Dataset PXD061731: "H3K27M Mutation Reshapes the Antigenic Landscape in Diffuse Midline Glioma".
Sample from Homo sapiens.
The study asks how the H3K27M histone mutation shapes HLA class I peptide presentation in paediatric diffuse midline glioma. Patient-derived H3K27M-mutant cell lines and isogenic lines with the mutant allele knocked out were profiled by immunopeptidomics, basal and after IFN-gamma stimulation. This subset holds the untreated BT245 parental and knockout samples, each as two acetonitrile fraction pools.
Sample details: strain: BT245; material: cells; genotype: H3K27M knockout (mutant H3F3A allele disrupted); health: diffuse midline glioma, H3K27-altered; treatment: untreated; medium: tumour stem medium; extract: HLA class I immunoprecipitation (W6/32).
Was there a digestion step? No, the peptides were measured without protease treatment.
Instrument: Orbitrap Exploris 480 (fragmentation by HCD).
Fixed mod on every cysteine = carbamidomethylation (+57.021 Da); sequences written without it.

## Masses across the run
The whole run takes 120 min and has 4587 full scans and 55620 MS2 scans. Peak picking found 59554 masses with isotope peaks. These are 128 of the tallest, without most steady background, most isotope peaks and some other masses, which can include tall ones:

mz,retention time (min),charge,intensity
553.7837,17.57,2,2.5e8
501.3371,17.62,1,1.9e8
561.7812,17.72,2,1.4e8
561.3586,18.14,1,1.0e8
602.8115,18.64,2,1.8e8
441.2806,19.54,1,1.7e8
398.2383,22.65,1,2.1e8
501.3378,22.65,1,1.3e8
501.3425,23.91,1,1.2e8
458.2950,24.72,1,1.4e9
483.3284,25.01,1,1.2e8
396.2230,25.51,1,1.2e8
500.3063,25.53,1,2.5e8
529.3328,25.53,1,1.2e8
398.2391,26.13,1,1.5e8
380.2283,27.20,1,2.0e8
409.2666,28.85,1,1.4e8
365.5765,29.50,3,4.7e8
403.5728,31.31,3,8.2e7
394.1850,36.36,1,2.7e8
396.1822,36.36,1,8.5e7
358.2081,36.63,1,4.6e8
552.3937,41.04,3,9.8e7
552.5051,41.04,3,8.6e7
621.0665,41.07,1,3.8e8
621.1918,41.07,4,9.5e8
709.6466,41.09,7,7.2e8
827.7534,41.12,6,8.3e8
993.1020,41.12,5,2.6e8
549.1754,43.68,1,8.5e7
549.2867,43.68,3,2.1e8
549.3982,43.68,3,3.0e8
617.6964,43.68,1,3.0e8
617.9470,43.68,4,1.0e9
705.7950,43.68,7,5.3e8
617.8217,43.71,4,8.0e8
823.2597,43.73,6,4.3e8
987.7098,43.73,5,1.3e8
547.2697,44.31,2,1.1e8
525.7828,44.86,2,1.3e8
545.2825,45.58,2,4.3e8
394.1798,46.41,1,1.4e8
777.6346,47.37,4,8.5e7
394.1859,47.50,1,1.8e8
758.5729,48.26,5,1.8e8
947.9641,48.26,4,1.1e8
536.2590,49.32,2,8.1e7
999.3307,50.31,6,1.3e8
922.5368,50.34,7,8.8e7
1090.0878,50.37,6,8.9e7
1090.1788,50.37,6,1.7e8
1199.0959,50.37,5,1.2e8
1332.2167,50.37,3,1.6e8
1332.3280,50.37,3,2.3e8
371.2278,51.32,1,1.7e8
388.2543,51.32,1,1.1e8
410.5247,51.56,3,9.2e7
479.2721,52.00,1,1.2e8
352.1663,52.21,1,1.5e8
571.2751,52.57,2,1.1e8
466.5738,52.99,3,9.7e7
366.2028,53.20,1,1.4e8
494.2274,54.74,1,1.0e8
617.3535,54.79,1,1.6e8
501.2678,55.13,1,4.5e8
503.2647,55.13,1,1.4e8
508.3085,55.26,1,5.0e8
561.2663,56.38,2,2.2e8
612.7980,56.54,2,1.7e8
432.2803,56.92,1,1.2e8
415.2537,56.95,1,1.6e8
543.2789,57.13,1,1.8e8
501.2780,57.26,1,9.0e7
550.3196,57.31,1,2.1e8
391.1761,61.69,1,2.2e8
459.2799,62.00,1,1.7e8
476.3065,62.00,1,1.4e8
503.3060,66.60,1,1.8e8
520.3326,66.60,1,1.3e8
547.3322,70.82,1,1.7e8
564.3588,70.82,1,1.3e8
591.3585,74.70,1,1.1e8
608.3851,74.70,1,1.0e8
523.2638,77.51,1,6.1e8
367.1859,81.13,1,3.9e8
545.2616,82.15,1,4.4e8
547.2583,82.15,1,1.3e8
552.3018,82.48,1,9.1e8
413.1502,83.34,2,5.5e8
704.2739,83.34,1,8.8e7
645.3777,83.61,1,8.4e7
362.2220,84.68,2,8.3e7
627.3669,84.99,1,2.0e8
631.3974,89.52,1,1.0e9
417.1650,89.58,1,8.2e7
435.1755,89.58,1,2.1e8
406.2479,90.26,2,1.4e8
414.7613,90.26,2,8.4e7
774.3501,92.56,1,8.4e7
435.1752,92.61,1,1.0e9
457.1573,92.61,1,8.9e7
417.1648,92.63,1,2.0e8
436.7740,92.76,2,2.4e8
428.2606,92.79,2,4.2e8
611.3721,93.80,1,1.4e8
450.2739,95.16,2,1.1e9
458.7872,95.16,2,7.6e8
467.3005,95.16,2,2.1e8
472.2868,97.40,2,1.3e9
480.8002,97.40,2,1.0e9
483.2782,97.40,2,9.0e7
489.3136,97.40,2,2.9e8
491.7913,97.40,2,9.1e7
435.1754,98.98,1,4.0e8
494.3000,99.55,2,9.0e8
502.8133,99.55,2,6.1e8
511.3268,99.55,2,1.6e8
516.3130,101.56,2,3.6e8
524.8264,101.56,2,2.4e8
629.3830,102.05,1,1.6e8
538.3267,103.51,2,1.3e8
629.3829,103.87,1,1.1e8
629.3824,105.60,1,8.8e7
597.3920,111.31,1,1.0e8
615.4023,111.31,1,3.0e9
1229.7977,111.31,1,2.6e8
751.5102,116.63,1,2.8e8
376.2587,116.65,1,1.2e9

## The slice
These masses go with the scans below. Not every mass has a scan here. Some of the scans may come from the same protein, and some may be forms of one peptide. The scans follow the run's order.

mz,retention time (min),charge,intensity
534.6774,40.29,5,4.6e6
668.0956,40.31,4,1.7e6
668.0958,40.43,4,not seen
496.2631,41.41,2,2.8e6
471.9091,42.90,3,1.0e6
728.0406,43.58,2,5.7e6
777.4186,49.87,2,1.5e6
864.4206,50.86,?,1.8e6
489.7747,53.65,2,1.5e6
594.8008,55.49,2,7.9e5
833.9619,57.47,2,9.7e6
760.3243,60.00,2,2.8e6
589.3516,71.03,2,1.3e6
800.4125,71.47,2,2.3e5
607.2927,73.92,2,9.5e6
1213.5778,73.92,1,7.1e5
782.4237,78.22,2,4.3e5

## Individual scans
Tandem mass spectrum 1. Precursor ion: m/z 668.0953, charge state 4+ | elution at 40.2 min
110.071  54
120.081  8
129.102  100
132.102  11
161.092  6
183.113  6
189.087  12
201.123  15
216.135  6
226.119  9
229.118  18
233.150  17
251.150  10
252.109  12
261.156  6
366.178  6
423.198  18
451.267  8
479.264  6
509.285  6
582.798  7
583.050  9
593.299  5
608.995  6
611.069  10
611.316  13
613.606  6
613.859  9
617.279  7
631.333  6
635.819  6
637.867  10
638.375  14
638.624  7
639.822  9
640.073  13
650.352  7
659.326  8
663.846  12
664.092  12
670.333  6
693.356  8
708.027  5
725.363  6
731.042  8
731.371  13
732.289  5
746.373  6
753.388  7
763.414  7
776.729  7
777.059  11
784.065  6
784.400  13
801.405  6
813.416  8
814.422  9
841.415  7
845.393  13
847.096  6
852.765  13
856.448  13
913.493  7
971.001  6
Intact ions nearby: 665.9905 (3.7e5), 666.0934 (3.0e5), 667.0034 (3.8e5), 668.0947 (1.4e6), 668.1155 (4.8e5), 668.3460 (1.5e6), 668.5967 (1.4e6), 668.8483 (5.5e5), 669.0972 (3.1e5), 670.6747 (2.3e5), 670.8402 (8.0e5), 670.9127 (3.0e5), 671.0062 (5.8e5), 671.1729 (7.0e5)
What each peak is: 110.071 [immonium H]; 120.081 [immonium F]; 132.102 [y1]; 201.123 [a2]; 229.118 [b2]; 233.150 [y2]; 366.178 [internal DLH]; 423.198 [b7^2]; 451.267 [a4]; 479.264 [b4]; 509.285 [y13^3]; 582.798 [y20^4]; 583.050 [y20^4 M+1]; 593.299 [b5]; 608.995 [y16^3]; 611.069 [y21^4]; 611.316 [y21^4 M+1]; 637.867 [y11^2]; 639.822 [y22^4]; 640.073 [y22^4 M+1]; 663.846 [precursor-17^4]; 664.092 [precursor-17^4 M+1]; 731.042 [y19^3]; 731.371 [y19^3 M+1]; 763.414 [y13^2]; 776.729 [y20^3]; 777.059 [y20^3 M+1]; 784.065 [b20^3]; 784.400 [b20^3 M+1]; 814.422 [y21^3]; 845.393 [b7]; 852.765 [y22^3]; 856.448 [y15^2]
Hits:
- IDLHNHDLGENHHLRVSFSKSTI (0.99)
From: Polypyrimidine tract-binding protein 1 (PTBP1, P26599)

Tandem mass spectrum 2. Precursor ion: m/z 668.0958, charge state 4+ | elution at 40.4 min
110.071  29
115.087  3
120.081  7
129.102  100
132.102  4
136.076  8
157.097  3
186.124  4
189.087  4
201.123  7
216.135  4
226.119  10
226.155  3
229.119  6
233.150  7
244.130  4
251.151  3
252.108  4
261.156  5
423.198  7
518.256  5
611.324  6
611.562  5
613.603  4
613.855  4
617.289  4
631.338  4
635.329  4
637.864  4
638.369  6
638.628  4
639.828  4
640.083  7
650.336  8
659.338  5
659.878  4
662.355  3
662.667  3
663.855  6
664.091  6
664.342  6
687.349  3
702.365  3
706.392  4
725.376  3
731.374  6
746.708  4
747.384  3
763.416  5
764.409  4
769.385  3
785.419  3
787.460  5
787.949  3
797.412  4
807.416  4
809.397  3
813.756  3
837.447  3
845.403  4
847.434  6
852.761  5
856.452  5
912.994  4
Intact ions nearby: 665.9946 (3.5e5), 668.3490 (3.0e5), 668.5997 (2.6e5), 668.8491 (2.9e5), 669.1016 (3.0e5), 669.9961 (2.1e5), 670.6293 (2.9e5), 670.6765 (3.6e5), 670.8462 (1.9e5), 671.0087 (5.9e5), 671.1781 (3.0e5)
The same precursor as scan 1 and at about the same time. The peaks in common include scan 1's b7^2, y1, y2, y11^2, y13^2, y15^2, y22^3 and y22^4.
What each peak is: 110.071 [immonium H]; 120.081 [immonium F]; 132.102 [y1]; 201.123 [a2]; 229.119 [b2]; 233.150 [y2]; 244.130 [b6^3]; 423.198 [b7^2]; 637.864 [y11^2]; 638.369 [y11^2 M+1]; 639.828 [y22^4]; 640.083 [y22^4 M+1]; 706.392 [y12^2]; 763.416 [y13^2]; 845.403 [b7]; 847.434 [y15-18^2]; 852.761 [y22^3]; 856.452 [y15^2]; 912.994 [y16^2]
Hits:
- IDLHNHDLGENHHLRVSFSKSTI (0.90)
From: Polypyrimidine tract-binding protein 1 (PTBP1, P26599)

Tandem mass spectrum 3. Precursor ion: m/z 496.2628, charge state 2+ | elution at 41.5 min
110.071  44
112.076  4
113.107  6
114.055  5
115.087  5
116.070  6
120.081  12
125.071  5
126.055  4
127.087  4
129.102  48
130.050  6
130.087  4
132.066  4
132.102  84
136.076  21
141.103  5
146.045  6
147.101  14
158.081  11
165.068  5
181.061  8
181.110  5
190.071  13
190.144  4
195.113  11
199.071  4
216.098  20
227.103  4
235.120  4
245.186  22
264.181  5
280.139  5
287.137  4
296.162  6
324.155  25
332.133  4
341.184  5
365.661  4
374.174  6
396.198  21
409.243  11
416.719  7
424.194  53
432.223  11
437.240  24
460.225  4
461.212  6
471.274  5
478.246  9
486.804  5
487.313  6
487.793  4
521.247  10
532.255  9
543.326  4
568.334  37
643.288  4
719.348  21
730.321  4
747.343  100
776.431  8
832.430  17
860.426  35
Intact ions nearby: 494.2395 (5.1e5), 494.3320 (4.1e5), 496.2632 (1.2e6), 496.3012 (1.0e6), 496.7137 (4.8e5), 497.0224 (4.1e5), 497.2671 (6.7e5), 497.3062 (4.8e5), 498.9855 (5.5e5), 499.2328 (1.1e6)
What each peak is: 110.071 [immonium H]; 132.102 [y1]; 195.113 [internal PP]; 199.071 [b2-17]; 216.098 [b2]; 227.103 [internal PE]; 235.120 [internal HP]; 245.186 [y2]; 287.137 [b3]; 324.155 [internal PPE]; 365.661 [b7-17^2]; 374.174 [b7^2]; 396.198 [a4]; 424.194 [b4]; 437.240 [internal PPEL]; 461.212 [internal HPPE]; 521.247 [b5]; 568.334 [y5]; 719.348 [a7]; 730.321 [b7-17]; 747.343 [b7]; 776.431 [y7]; 832.430 [a8]; 860.426 [b8]
Hits:
- SQAHPPELL (0.99)
From: Lysosomal alpha-mannosidase (MAN2B1, O00754)

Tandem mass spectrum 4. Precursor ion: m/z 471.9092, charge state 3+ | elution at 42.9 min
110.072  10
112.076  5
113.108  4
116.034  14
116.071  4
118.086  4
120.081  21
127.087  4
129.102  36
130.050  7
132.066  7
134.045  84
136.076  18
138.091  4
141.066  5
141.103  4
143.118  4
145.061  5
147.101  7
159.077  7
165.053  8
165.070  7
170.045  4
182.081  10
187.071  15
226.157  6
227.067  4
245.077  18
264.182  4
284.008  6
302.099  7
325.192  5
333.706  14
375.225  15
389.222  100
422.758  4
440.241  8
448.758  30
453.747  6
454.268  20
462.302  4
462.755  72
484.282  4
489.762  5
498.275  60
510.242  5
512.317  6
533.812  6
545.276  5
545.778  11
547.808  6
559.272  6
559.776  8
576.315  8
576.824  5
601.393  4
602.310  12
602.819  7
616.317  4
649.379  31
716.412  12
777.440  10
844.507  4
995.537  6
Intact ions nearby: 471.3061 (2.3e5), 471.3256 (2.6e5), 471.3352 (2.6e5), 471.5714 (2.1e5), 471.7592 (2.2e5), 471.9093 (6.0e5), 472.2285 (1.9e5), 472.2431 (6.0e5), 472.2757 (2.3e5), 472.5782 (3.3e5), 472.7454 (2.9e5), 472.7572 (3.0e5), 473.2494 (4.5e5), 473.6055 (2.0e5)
What each peak is: 110.072 [immonium H]; 116.034 [y1-18]; 120.081 [immonium F]; 127.087 [b2-17^2]; 134.045 [y1]; 159.077 [internal GE-28]; 187.071 [internal GE]; 245.077 [y2-18]; 302.099 [y3-18]; 325.192 [b5^2]; 389.222 [b6^2]; 453.747 [b7-18^2]; 462.755 [b7^2]; 489.762 [b8-17^2]; 498.275 [b8^2]; 512.317 [b4]; 547.808 [b9^2]; 576.315 [b10^2]; 649.379 [b5]; 777.440 [b6]; 995.537 [b8]
Hits:
- LRLEHQFAVGED (0.99)
From: Lysosomal alpha-mannosidase (MAN2B1, O00754)

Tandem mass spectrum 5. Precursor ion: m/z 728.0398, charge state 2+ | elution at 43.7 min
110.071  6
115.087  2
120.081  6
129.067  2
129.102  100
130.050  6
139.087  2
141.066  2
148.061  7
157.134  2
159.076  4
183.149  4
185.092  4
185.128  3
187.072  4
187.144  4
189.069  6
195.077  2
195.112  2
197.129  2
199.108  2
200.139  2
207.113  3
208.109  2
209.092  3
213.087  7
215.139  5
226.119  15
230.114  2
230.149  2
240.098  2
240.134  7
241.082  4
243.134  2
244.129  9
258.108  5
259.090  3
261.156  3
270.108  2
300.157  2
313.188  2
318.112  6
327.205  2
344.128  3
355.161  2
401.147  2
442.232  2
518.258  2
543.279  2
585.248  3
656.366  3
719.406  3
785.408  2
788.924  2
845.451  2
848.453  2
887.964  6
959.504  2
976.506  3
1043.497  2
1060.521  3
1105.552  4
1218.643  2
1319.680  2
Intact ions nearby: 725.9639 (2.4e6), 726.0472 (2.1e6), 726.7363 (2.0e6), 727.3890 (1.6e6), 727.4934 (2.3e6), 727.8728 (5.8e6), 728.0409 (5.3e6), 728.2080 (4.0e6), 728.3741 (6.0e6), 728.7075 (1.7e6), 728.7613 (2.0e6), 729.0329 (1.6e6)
What each peak is: none made
Hits: unassigned

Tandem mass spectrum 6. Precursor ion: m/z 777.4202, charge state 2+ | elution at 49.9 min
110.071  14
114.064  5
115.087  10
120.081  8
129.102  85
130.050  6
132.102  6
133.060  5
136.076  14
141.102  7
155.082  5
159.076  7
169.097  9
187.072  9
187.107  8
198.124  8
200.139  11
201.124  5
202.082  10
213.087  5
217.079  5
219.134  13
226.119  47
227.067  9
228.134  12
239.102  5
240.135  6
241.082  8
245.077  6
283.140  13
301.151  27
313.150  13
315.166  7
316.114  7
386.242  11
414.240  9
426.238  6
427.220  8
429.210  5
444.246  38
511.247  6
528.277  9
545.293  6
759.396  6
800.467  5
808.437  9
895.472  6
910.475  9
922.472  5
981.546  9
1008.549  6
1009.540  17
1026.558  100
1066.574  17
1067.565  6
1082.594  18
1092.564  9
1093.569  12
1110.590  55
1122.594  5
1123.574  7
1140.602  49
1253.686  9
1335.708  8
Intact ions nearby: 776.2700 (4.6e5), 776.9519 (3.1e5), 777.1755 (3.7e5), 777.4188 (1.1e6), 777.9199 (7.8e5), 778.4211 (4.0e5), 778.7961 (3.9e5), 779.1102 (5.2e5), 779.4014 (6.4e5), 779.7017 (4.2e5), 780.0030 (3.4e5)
What each peak is: 132.102 [y1]; 169.097 [b2-18]; 187.107 [b2]; 198.124 [internal PQ-28]; 200.139 [internal NL-28]; 201.124 [y2-18]; 202.082 [internal SN]; 219.134 [y2]; 226.119 [internal PQ]; 228.134 [internal NL]; 283.140 [b3-18]; 301.151 [b3]; 313.150 [internal PQS]; 315.166 [internal SNL]; 386.242 [a4]; 414.240 [b4]; 426.238 [y4-18]; 427.220 [y4-17]; 429.210 [internal SNLN]; 444.246 [y4]; 511.247 [b5-17]; 528.277 [b5]; 545.293 [y5]; 800.467 [y7]; 910.475 [b8]; 981.546 [a9]; 1008.549 [y9-18]; 1009.540 [b9]; 1026.558 [y9]; 1082.594 [a10]; 1093.569 [b10-17]; 1110.590 [b10]; 1122.594 [y10-18]; 1123.574 [y10-17]; 1140.602 [y10]; 1253.686 [y11]; 1335.708 [b12]
Hits:
- VSNLNPERVTPQSL (0.99)
From: Polypyrimidine tract-binding protein 1 (PTBP1, P26599)

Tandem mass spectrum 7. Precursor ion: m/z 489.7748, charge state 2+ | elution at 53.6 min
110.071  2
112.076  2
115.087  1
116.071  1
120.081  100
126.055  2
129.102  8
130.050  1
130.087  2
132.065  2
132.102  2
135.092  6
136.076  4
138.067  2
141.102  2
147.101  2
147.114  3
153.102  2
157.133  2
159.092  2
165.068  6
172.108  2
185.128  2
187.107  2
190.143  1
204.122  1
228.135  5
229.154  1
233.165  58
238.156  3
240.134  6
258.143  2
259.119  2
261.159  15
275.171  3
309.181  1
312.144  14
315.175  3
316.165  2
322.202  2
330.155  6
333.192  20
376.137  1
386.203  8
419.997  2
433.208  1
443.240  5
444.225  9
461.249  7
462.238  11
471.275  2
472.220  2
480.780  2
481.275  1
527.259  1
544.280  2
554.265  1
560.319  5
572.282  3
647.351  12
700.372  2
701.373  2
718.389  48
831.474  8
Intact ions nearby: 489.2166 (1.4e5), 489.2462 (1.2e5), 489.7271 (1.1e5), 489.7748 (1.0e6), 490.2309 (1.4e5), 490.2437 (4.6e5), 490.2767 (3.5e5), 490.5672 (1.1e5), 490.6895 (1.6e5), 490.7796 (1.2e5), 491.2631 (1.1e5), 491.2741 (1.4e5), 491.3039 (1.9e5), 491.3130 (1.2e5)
What each peak is: 120.081 [immonium F]; 129.102 [y1-18]; 130.087 [y1-17]; 147.114 [y1]; 157.133 [internal LA-28]; 159.092 [immonium W]; 185.128 [internal LA]; 187.107 [internal SV]; 228.135 [internal VQ]; 233.165 [a2]; 240.134 [internal ASV-18]; 258.143 [internal ASV]; 261.159 [b2]; 315.175 [y5-18^2]; 316.165 [y2-17]; 333.192 [y2]; 386.203 [internal ASVQ]; 443.240 [y3-18]; 444.225 [y3-17]; 461.249 [y3]; 560.319 [y4]; 647.351 [y5]; 700.372 [y6-18]; 718.389 [y6]; 831.474 [y7]
Hits:
- FLASVQWK (0.99)
From: Lysosomal alpha-mannosidase (MAN2B1, O00754)

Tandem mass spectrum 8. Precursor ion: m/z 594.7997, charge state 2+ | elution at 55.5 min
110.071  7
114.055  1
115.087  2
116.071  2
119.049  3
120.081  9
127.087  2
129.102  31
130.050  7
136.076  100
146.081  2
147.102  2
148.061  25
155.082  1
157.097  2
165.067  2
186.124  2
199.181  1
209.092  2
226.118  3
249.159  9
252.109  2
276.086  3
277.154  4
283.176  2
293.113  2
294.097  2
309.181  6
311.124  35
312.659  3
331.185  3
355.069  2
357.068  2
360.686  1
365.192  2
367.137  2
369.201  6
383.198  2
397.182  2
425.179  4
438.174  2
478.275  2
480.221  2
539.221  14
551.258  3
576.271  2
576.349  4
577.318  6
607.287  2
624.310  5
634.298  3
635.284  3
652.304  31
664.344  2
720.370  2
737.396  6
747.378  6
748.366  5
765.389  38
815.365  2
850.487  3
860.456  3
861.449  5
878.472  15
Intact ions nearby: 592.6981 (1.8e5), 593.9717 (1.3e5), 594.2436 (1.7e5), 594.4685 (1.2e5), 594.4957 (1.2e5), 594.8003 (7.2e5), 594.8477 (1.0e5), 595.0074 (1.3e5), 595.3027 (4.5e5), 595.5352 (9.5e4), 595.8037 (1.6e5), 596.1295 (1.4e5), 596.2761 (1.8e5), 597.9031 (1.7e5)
What each peak is: 110.071 [immonium H]; 130.050 [y1-18]; 136.076 [immonium Y]; 148.061 [y1]; 155.082 [b2-18]; 249.159 [internal LY-28]; 252.109 [internal HN]; 277.154 [internal LY]; 293.113 [y2-18]; 311.124 [y2]; 365.192 [internal HNL]; 367.137 [internal DHN]; 383.198 [b7^2]; 397.182 [a4]; 425.179 [b4]; 438.174 [internal ADHN]; 478.275 [internal HNLL]; 480.221 [internal DHNL]; 539.221 [b5]; 624.310 [a6]; 634.298 [b6-18]; 635.284 [b6-17]; 652.304 [b6]; 737.396 [a7]; 747.378 [b7-18]; 748.366 [b7-17]; 765.389 [b7]; 860.456 [b8-18]; 861.449 [b8-17]; 878.472 [b8]
Hits:
- TADHNLLLYE (0.99)
From: Transducin beta-like protein 3 (TBL3, Q12788)

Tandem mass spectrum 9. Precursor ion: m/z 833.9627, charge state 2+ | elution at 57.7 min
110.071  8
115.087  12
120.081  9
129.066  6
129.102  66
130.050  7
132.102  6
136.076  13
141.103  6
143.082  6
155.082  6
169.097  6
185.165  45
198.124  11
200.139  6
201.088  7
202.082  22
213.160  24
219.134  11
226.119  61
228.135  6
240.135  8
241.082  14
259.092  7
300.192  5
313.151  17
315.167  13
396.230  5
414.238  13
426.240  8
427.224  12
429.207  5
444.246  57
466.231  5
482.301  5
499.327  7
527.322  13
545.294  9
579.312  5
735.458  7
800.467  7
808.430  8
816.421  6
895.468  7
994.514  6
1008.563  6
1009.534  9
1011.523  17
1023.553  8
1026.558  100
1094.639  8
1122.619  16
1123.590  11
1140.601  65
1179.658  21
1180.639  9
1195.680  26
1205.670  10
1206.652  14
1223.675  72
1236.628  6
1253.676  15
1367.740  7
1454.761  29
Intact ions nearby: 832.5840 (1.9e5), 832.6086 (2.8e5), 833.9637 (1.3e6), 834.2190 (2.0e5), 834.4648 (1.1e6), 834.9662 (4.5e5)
Against scan 6, this peptide measures about 113.09 Da heavier. Recurring here: that scan's y1, y2, y4, y5, y7, y9, y10 and y11. Moved by the same mass: scan 6's b2 to 300.192 (b3 here), b3 to 414.238 (b4 here), b4 to 527.322 (b5 here), b8 to 1023.553 (b9 here), b9 to 1122.619 (b10 here).
What each peak is: 132.102 [y1]; 185.165 [a2]; 198.124 [internal PQ-28]; 200.139 [internal NL-28]; 202.082 [internal SN]; 213.160 [b2]; 219.134 [y2]; 226.119 [internal PQ]; 228.135 [internal NL]; 300.192 [b3]; 313.151 [internal PQS]; 315.167 [internal SNL]; 414.238 [b4]; 427.224 [y4-17]; 429.207 [internal SNLN]; 444.246 [y4]; 499.327 [a5]; 527.322 [b5]; 545.294 [y5]; 800.467 [y7]; 1009.534 [y9-17]; 1023.553 [b9]; 1026.558 [y9]; 1094.639 [a10]; 1122.619 [b10]; 1140.601 [y10]; 1195.680 [a11]; 1205.670 [b11-18]; 1206.652 [b11-17]; 1223.675 [b11]; 1253.676 [y11]; 1367.740 [y12]; 1454.761 [y13]
Hits:
- LVSNLNPERVTPQSL (0.99)
From: Polypyrimidine tract-binding protein 1 (PTBP1, P26599)

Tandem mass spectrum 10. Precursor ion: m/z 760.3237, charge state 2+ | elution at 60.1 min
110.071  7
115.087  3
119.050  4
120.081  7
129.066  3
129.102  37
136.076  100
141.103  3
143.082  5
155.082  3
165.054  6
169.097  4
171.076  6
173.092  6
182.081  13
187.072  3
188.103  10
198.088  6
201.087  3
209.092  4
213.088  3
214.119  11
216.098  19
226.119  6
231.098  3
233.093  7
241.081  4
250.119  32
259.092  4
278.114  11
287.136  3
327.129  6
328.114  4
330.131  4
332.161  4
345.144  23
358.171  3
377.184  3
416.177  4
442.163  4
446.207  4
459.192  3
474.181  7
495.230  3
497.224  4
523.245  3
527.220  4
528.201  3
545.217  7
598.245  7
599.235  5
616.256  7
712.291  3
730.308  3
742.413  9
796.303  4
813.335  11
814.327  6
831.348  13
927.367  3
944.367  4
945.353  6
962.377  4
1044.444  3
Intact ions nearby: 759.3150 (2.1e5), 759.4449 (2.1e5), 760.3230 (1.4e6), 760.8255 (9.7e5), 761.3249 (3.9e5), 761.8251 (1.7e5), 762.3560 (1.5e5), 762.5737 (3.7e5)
What each peak is: 115.087 [internal AA-28]; 136.076 [immonium Y]; 143.082 [internal AA]; 173.092 [internal EA-28]; 182.081 [y1]; 188.103 [a2]; 198.088 [b2-18]; 201.087 [internal EA]; 213.088 [internal TE-18]; 214.119 [internal VN]; 216.098 [b2]; 231.098 [internal TE]; 241.081 [internal EE-18]; 250.119 [internal NY-28]; 259.092 [internal EE]; 278.114 [internal NY]; 287.136 [internal ANT]; 327.129 [b3-18]; 328.114 [b3-17]; 330.131 [internal EEA]; 332.161 [internal TMV]; 345.144 [b3]; 358.171 [internal AANT]; 377.184 [internal VNY]; 442.163 [y3-17]; 446.207 [internal NTMV]; 459.192 [y3]; 474.181 [b4]; 527.220 [b5-18]; 528.201 [b5-17]; 545.217 [b5]; 598.245 [b6-18]; 599.235 [b6-17]; 616.256 [b6]; 712.291 [b7-18]; 730.308 [b7]; 813.335 [b8-18]; 814.327 [b8-17]; 831.348 [b8]; 944.367 [b9-18]; 945.353 [b9-17]; 962.377 [b9]; 1044.444 [b10-17]
Hits:
- NTEEAANTMVNYY (0.99)
From: Polypyrimidine tract-binding protein 1 (PTBP1, P26599)

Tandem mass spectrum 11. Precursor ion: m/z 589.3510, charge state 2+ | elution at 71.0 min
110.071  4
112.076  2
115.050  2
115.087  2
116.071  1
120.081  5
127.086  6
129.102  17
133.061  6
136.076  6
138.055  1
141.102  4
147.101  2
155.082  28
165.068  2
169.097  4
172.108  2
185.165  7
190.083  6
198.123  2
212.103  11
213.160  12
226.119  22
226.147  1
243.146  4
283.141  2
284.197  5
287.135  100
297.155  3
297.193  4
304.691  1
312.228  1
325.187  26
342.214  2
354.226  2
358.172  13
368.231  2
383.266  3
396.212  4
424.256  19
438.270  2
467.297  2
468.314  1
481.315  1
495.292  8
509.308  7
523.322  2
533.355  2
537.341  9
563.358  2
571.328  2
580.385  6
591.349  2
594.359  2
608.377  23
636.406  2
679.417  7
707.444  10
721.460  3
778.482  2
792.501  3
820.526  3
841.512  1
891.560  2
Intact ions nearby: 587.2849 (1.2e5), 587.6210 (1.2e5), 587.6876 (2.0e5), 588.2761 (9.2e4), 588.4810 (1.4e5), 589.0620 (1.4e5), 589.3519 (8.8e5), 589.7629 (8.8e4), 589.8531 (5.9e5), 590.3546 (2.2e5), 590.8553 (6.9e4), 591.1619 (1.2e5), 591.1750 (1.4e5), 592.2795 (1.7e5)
What each peak is: 115.050 [y2-18]; 127.086 [internal PG-28]; 133.061 [y2]; 141.102 [internal AP-28]; 155.082 [internal PG]; 169.097 [internal AP]; 185.165 [a2]; 190.083 [y3]; 198.123 [internal PQ-28]; 212.103 [internal PGG]; 213.160 [b2]; 226.119 [internal PQ]; 283.141 [internal APGG]; 284.197 [b3]; 287.135 [y4]; 297.155 [internal APQ]; 312.228 [internal VVL]; 325.187 [internal PQV]; 358.172 [y5]; 383.266 [internal VVLA]; 424.256 [internal PQVV]; 481.315 [a5]; 509.308 [b5]; 537.341 [internal PQVVL]; 580.385 [a6]; 591.349 [b6-17]; 608.377 [b6]; 707.444 [b7]; 820.526 [b8]; 891.560 [b9]
Hits:
- VLAPQVVLAPGGG (0.99)
From: Lysosomal alpha-mannosidase (MAN2B1, O00754)

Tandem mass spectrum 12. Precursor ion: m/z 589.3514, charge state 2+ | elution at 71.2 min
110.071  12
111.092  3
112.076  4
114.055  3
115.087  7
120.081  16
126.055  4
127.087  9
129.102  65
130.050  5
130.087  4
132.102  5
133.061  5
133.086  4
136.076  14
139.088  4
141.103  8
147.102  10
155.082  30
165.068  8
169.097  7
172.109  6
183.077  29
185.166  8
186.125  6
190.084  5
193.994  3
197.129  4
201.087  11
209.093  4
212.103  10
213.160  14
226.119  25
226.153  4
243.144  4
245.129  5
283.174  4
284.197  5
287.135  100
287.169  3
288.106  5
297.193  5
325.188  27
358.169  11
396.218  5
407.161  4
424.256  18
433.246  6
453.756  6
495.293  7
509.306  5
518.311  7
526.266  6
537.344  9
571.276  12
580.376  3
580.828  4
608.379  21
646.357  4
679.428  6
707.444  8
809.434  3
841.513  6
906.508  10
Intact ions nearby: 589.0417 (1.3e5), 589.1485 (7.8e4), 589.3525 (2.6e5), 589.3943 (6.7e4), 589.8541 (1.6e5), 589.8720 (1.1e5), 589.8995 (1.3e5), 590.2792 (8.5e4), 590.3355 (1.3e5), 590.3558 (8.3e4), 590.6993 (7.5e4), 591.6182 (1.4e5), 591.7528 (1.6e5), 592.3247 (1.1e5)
Same precursor as scan 11 and at about the same time. The peaks in common include that scan's b3, b5, b6, b7, y2, y3, y4 and y5.
What each peak is: 133.061 [y2]; 185.166 [a2]; 190.084 [y3]; 212.103 [internal PGG]; 213.160 [b2]; 226.119 [internal APG]; 284.197 [b3]; 287.135 [y4]; 325.188 [internal PQV]; 358.169 [y5]; 424.256 [internal PQVV]; 509.306 [b5]; 537.344 [internal PQVVL]; 608.379 [b6]; 707.444 [b7]
Hits:
- VLAPQVVLAPGGG (0.99)
From: Lysosomal alpha-mannosidase (MAN2B1, O00754)

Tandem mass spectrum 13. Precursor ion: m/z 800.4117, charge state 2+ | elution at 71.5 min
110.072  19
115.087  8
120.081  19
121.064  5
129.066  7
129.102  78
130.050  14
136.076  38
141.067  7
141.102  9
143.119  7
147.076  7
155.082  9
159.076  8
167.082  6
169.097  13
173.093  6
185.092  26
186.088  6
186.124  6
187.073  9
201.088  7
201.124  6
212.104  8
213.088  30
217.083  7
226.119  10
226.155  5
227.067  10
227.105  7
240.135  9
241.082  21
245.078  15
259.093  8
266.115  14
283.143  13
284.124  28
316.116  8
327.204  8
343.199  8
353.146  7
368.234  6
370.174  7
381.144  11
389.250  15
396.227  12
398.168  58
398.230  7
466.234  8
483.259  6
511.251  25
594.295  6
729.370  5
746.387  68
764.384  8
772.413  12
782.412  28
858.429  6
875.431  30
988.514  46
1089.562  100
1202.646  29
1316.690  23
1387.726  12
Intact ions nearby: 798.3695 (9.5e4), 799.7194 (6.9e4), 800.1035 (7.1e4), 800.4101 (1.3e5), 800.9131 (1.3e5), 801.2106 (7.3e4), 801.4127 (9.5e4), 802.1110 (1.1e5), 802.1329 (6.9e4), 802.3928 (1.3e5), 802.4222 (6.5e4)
What each peak is: 141.102 [internal PA-28]; 169.097 [internal PA]; 185.092 [a2]; 186.088 [internal AN]; 213.088 [b2]; 227.105 [internal EP]; 266.115 [b3-18]; 283.143 [internal PAN]; 284.124 [b3]; 370.174 [a4]; 381.144 [b4-17]; 389.250 [y3]; 396.227 [internal PANI]; 398.168 [b4]; 483.259 [a5]; 511.251 [b5]; 746.387 [y6]; 875.431 [y7]; 988.514 [y8]; 1089.562 [y9]; 1202.646 [y10]; 1316.690 [y11]; 1387.726 [y12]
Hits:
- DPANITLEPMEIRT (0.99)
From: Lysosomal alpha-mannosidase (MAN2B1, O00754)

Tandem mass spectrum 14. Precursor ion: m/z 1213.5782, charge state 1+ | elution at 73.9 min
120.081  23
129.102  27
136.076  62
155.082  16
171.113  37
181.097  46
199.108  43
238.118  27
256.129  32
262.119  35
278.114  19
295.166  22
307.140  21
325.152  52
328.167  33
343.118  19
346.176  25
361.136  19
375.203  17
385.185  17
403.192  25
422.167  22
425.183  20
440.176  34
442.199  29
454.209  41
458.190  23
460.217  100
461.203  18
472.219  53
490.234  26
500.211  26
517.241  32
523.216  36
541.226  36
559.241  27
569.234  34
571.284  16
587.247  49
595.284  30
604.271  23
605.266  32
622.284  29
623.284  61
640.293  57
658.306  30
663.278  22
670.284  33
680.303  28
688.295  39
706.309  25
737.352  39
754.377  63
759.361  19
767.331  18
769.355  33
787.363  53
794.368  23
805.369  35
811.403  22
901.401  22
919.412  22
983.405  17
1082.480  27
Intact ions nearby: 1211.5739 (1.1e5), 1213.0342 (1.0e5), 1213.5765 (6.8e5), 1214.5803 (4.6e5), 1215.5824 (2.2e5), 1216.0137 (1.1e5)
What each peak is: 120.081 [immonium F]; 136.076 [immonium Y]; 238.118 [internal GPT-18]; 256.129 [internal GPT]; 295.166 [y2]; 328.167 [internal PTF-18]; 346.176 [internal PTF]; 361.136 [internal TDSG]; 425.183 [internal FNY]; 442.199 [b5-18]; 460.217 [internal PTFN]; 623.284 [internal PTFNY]; 640.293 [b7-18]; 658.306 [b7]; 737.352 [y6-17]; 754.377 [y6]; 787.363 [b8-18]; 794.368 [y7-17]; 805.369 [b8]; 811.403 [y7]; 901.401 [b9-18]; 919.412 [b9]; 1082.480 [b10]
Hits:
- VTDSGPTFNYL (0.99)
From: DNA topoisomerase 2-alpha (TOP2A, P11388)

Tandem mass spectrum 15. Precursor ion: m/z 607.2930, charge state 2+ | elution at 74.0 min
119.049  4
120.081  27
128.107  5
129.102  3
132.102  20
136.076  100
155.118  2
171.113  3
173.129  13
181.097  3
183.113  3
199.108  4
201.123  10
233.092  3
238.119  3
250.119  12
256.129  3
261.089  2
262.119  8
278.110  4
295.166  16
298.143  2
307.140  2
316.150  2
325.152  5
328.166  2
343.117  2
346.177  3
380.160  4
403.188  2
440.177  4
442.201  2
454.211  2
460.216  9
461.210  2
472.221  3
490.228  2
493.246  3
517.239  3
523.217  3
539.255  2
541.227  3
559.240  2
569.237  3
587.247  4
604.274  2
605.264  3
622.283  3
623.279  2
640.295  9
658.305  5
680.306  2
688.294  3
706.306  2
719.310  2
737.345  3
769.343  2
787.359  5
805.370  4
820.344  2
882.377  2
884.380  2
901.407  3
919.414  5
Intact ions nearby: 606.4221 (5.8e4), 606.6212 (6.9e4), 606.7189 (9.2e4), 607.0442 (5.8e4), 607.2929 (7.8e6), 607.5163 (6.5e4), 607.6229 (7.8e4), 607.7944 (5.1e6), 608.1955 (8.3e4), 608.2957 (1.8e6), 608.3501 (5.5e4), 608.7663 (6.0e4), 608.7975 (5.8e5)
Same neutral mass as scan 14, at another charge and at about the same time. Recurring here: that scan's b7, b8, b9 and y2.
What each peak is: 120.081 [immonium F]; 132.102 [y1]; 136.076 [immonium Y]; 171.113 [internal PT-28]; 173.129 [a2]; 181.097 [internal PT-18]; 183.113 [b2-18]; 199.108 [internal PT]; 201.123 [b2]; 238.119 [internal GPT-18]; 256.129 [internal GPT]; 262.119 [internal FN]; 295.166 [y2]; 298.143 [b3-18]; 316.150 [b3]; 328.166 [internal PTF-18]; 346.177 [internal PTF]; 460.216 [internal PTFN]; 623.279 [internal PTFNY]; 640.295 [b7-18]; 658.305 [b7]; 737.345 [y6-17]; 787.359 [b8-18]; 805.370 [b8]; 901.407 [b9-18]; 919.414 [b9]
Hits:
- VTDSGPTFNYL (0.99)
From: DNA topoisomerase 2-alpha (TOP2A, P11388)

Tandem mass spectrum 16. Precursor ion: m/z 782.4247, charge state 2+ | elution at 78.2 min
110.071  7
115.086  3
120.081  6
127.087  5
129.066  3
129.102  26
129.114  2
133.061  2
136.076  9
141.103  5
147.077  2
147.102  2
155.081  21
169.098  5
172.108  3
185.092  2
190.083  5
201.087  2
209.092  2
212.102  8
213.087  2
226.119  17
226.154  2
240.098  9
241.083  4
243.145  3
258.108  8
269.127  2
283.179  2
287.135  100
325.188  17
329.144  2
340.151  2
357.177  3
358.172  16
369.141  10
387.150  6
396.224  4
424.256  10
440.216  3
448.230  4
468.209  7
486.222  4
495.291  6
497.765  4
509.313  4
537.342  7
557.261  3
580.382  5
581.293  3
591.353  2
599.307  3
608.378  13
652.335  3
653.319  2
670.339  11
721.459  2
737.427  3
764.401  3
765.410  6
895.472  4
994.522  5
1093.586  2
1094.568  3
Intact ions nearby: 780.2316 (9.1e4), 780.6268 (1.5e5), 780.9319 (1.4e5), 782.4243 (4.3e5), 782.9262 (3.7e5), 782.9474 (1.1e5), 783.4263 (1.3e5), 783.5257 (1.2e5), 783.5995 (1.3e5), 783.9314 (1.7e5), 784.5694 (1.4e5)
Against scan 12, this peptide measures about 386.15 Da heavier. Shared peaks include that scan's y2, y3, y4 and y5. Moved by the same mass: that scan's b2 to 599.307 (b5 here), b3 to 670.339 (b6 here), b6 to 994.522 (b9 here), b7 to 1093.586 (b10 here).
What each peak is: 127.087 [internal PG-28]; 133.061 [y2]; 141.103 [internal AP-28]; 155.081 [internal PG]; 169.098 [internal AP]; 190.083 [y3]; 212.102 [internal PGG]; 226.119 [internal PQ]; 240.098 [b2-18]; 241.083 [b2-17]; 258.108 [b2]; 269.127 [y4-18]; 287.135 [y4]; 325.188 [internal PQV]; 357.177 [internal QEV]; 358.172 [y5]; 369.141 [b3-18]; 387.150 [b3]; 396.224 [internal APQV]; 424.256 [internal PQVV]; 468.209 [b4-18]; 486.222 [b4]; 537.342 [internal PQVVL]; 581.293 [b5-18]; 599.307 [b5]; 608.378 [internal PQVVLA]; 652.335 [b6-18]; 653.319 [b6-17]; 670.339 [b6]; 994.522 [b9]; 1093.586 [b10]
Hits:
- EQEVLAPQVVLAPGGG (0.99)
From: Lysosomal alpha-mannosidase (MAN2B1, O00754)

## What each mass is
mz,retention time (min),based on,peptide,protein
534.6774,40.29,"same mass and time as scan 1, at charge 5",IDLHNHDLGENHHLRVSFSKSTI,PTBP1
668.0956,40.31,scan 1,IDLHNHDLGENHHLRVSFSKSTI,PTBP1
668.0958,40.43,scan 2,IDLHNHDLGENHHLRVSFSKSTI,PTBP1
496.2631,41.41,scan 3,SQAHPPELL,MAN2B1
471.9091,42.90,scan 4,LRLEHQFAVGED,MAN2B1
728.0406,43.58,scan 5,unknown,-
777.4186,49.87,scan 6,VSNLNPERVTPQSL,PTBP1
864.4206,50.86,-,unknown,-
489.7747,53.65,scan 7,FLASVQWK,MAN2B1
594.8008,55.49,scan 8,TADHNLLLYE,TBL3
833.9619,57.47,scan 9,LVSNLNPERVTPQSL,PTBP1
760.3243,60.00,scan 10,NTEEAANTMVNYY,PTBP1
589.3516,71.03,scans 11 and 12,VLAPQVVLAPGGG,MAN2B1
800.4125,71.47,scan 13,DPANITLEPMEIRT,MAN2B1
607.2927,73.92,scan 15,VTDSGPTFNYL,TOP2A
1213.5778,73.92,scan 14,VTDSGPTFNYL,TOP2A
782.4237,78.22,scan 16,EQEVLAPQVVLAPGGG,MAN2B1

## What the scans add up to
- Scans 1, 2, 6, 9 and 10: 4 peptides of Polypyrimidine tract-binding protein 1 (PTBP1, P26599). These scans cover residues 102-114, 366-380 and 535-557 of its 557 residues.
- Scans 3, 4, 7, 11, 12, 13 and 16: 6 peptides of Lysosomal alpha-mannosidase (MAN2B1, O00754). These scans cover residues 557-565, 861-876, 915-926 and 986-1007 of its 1011 residues.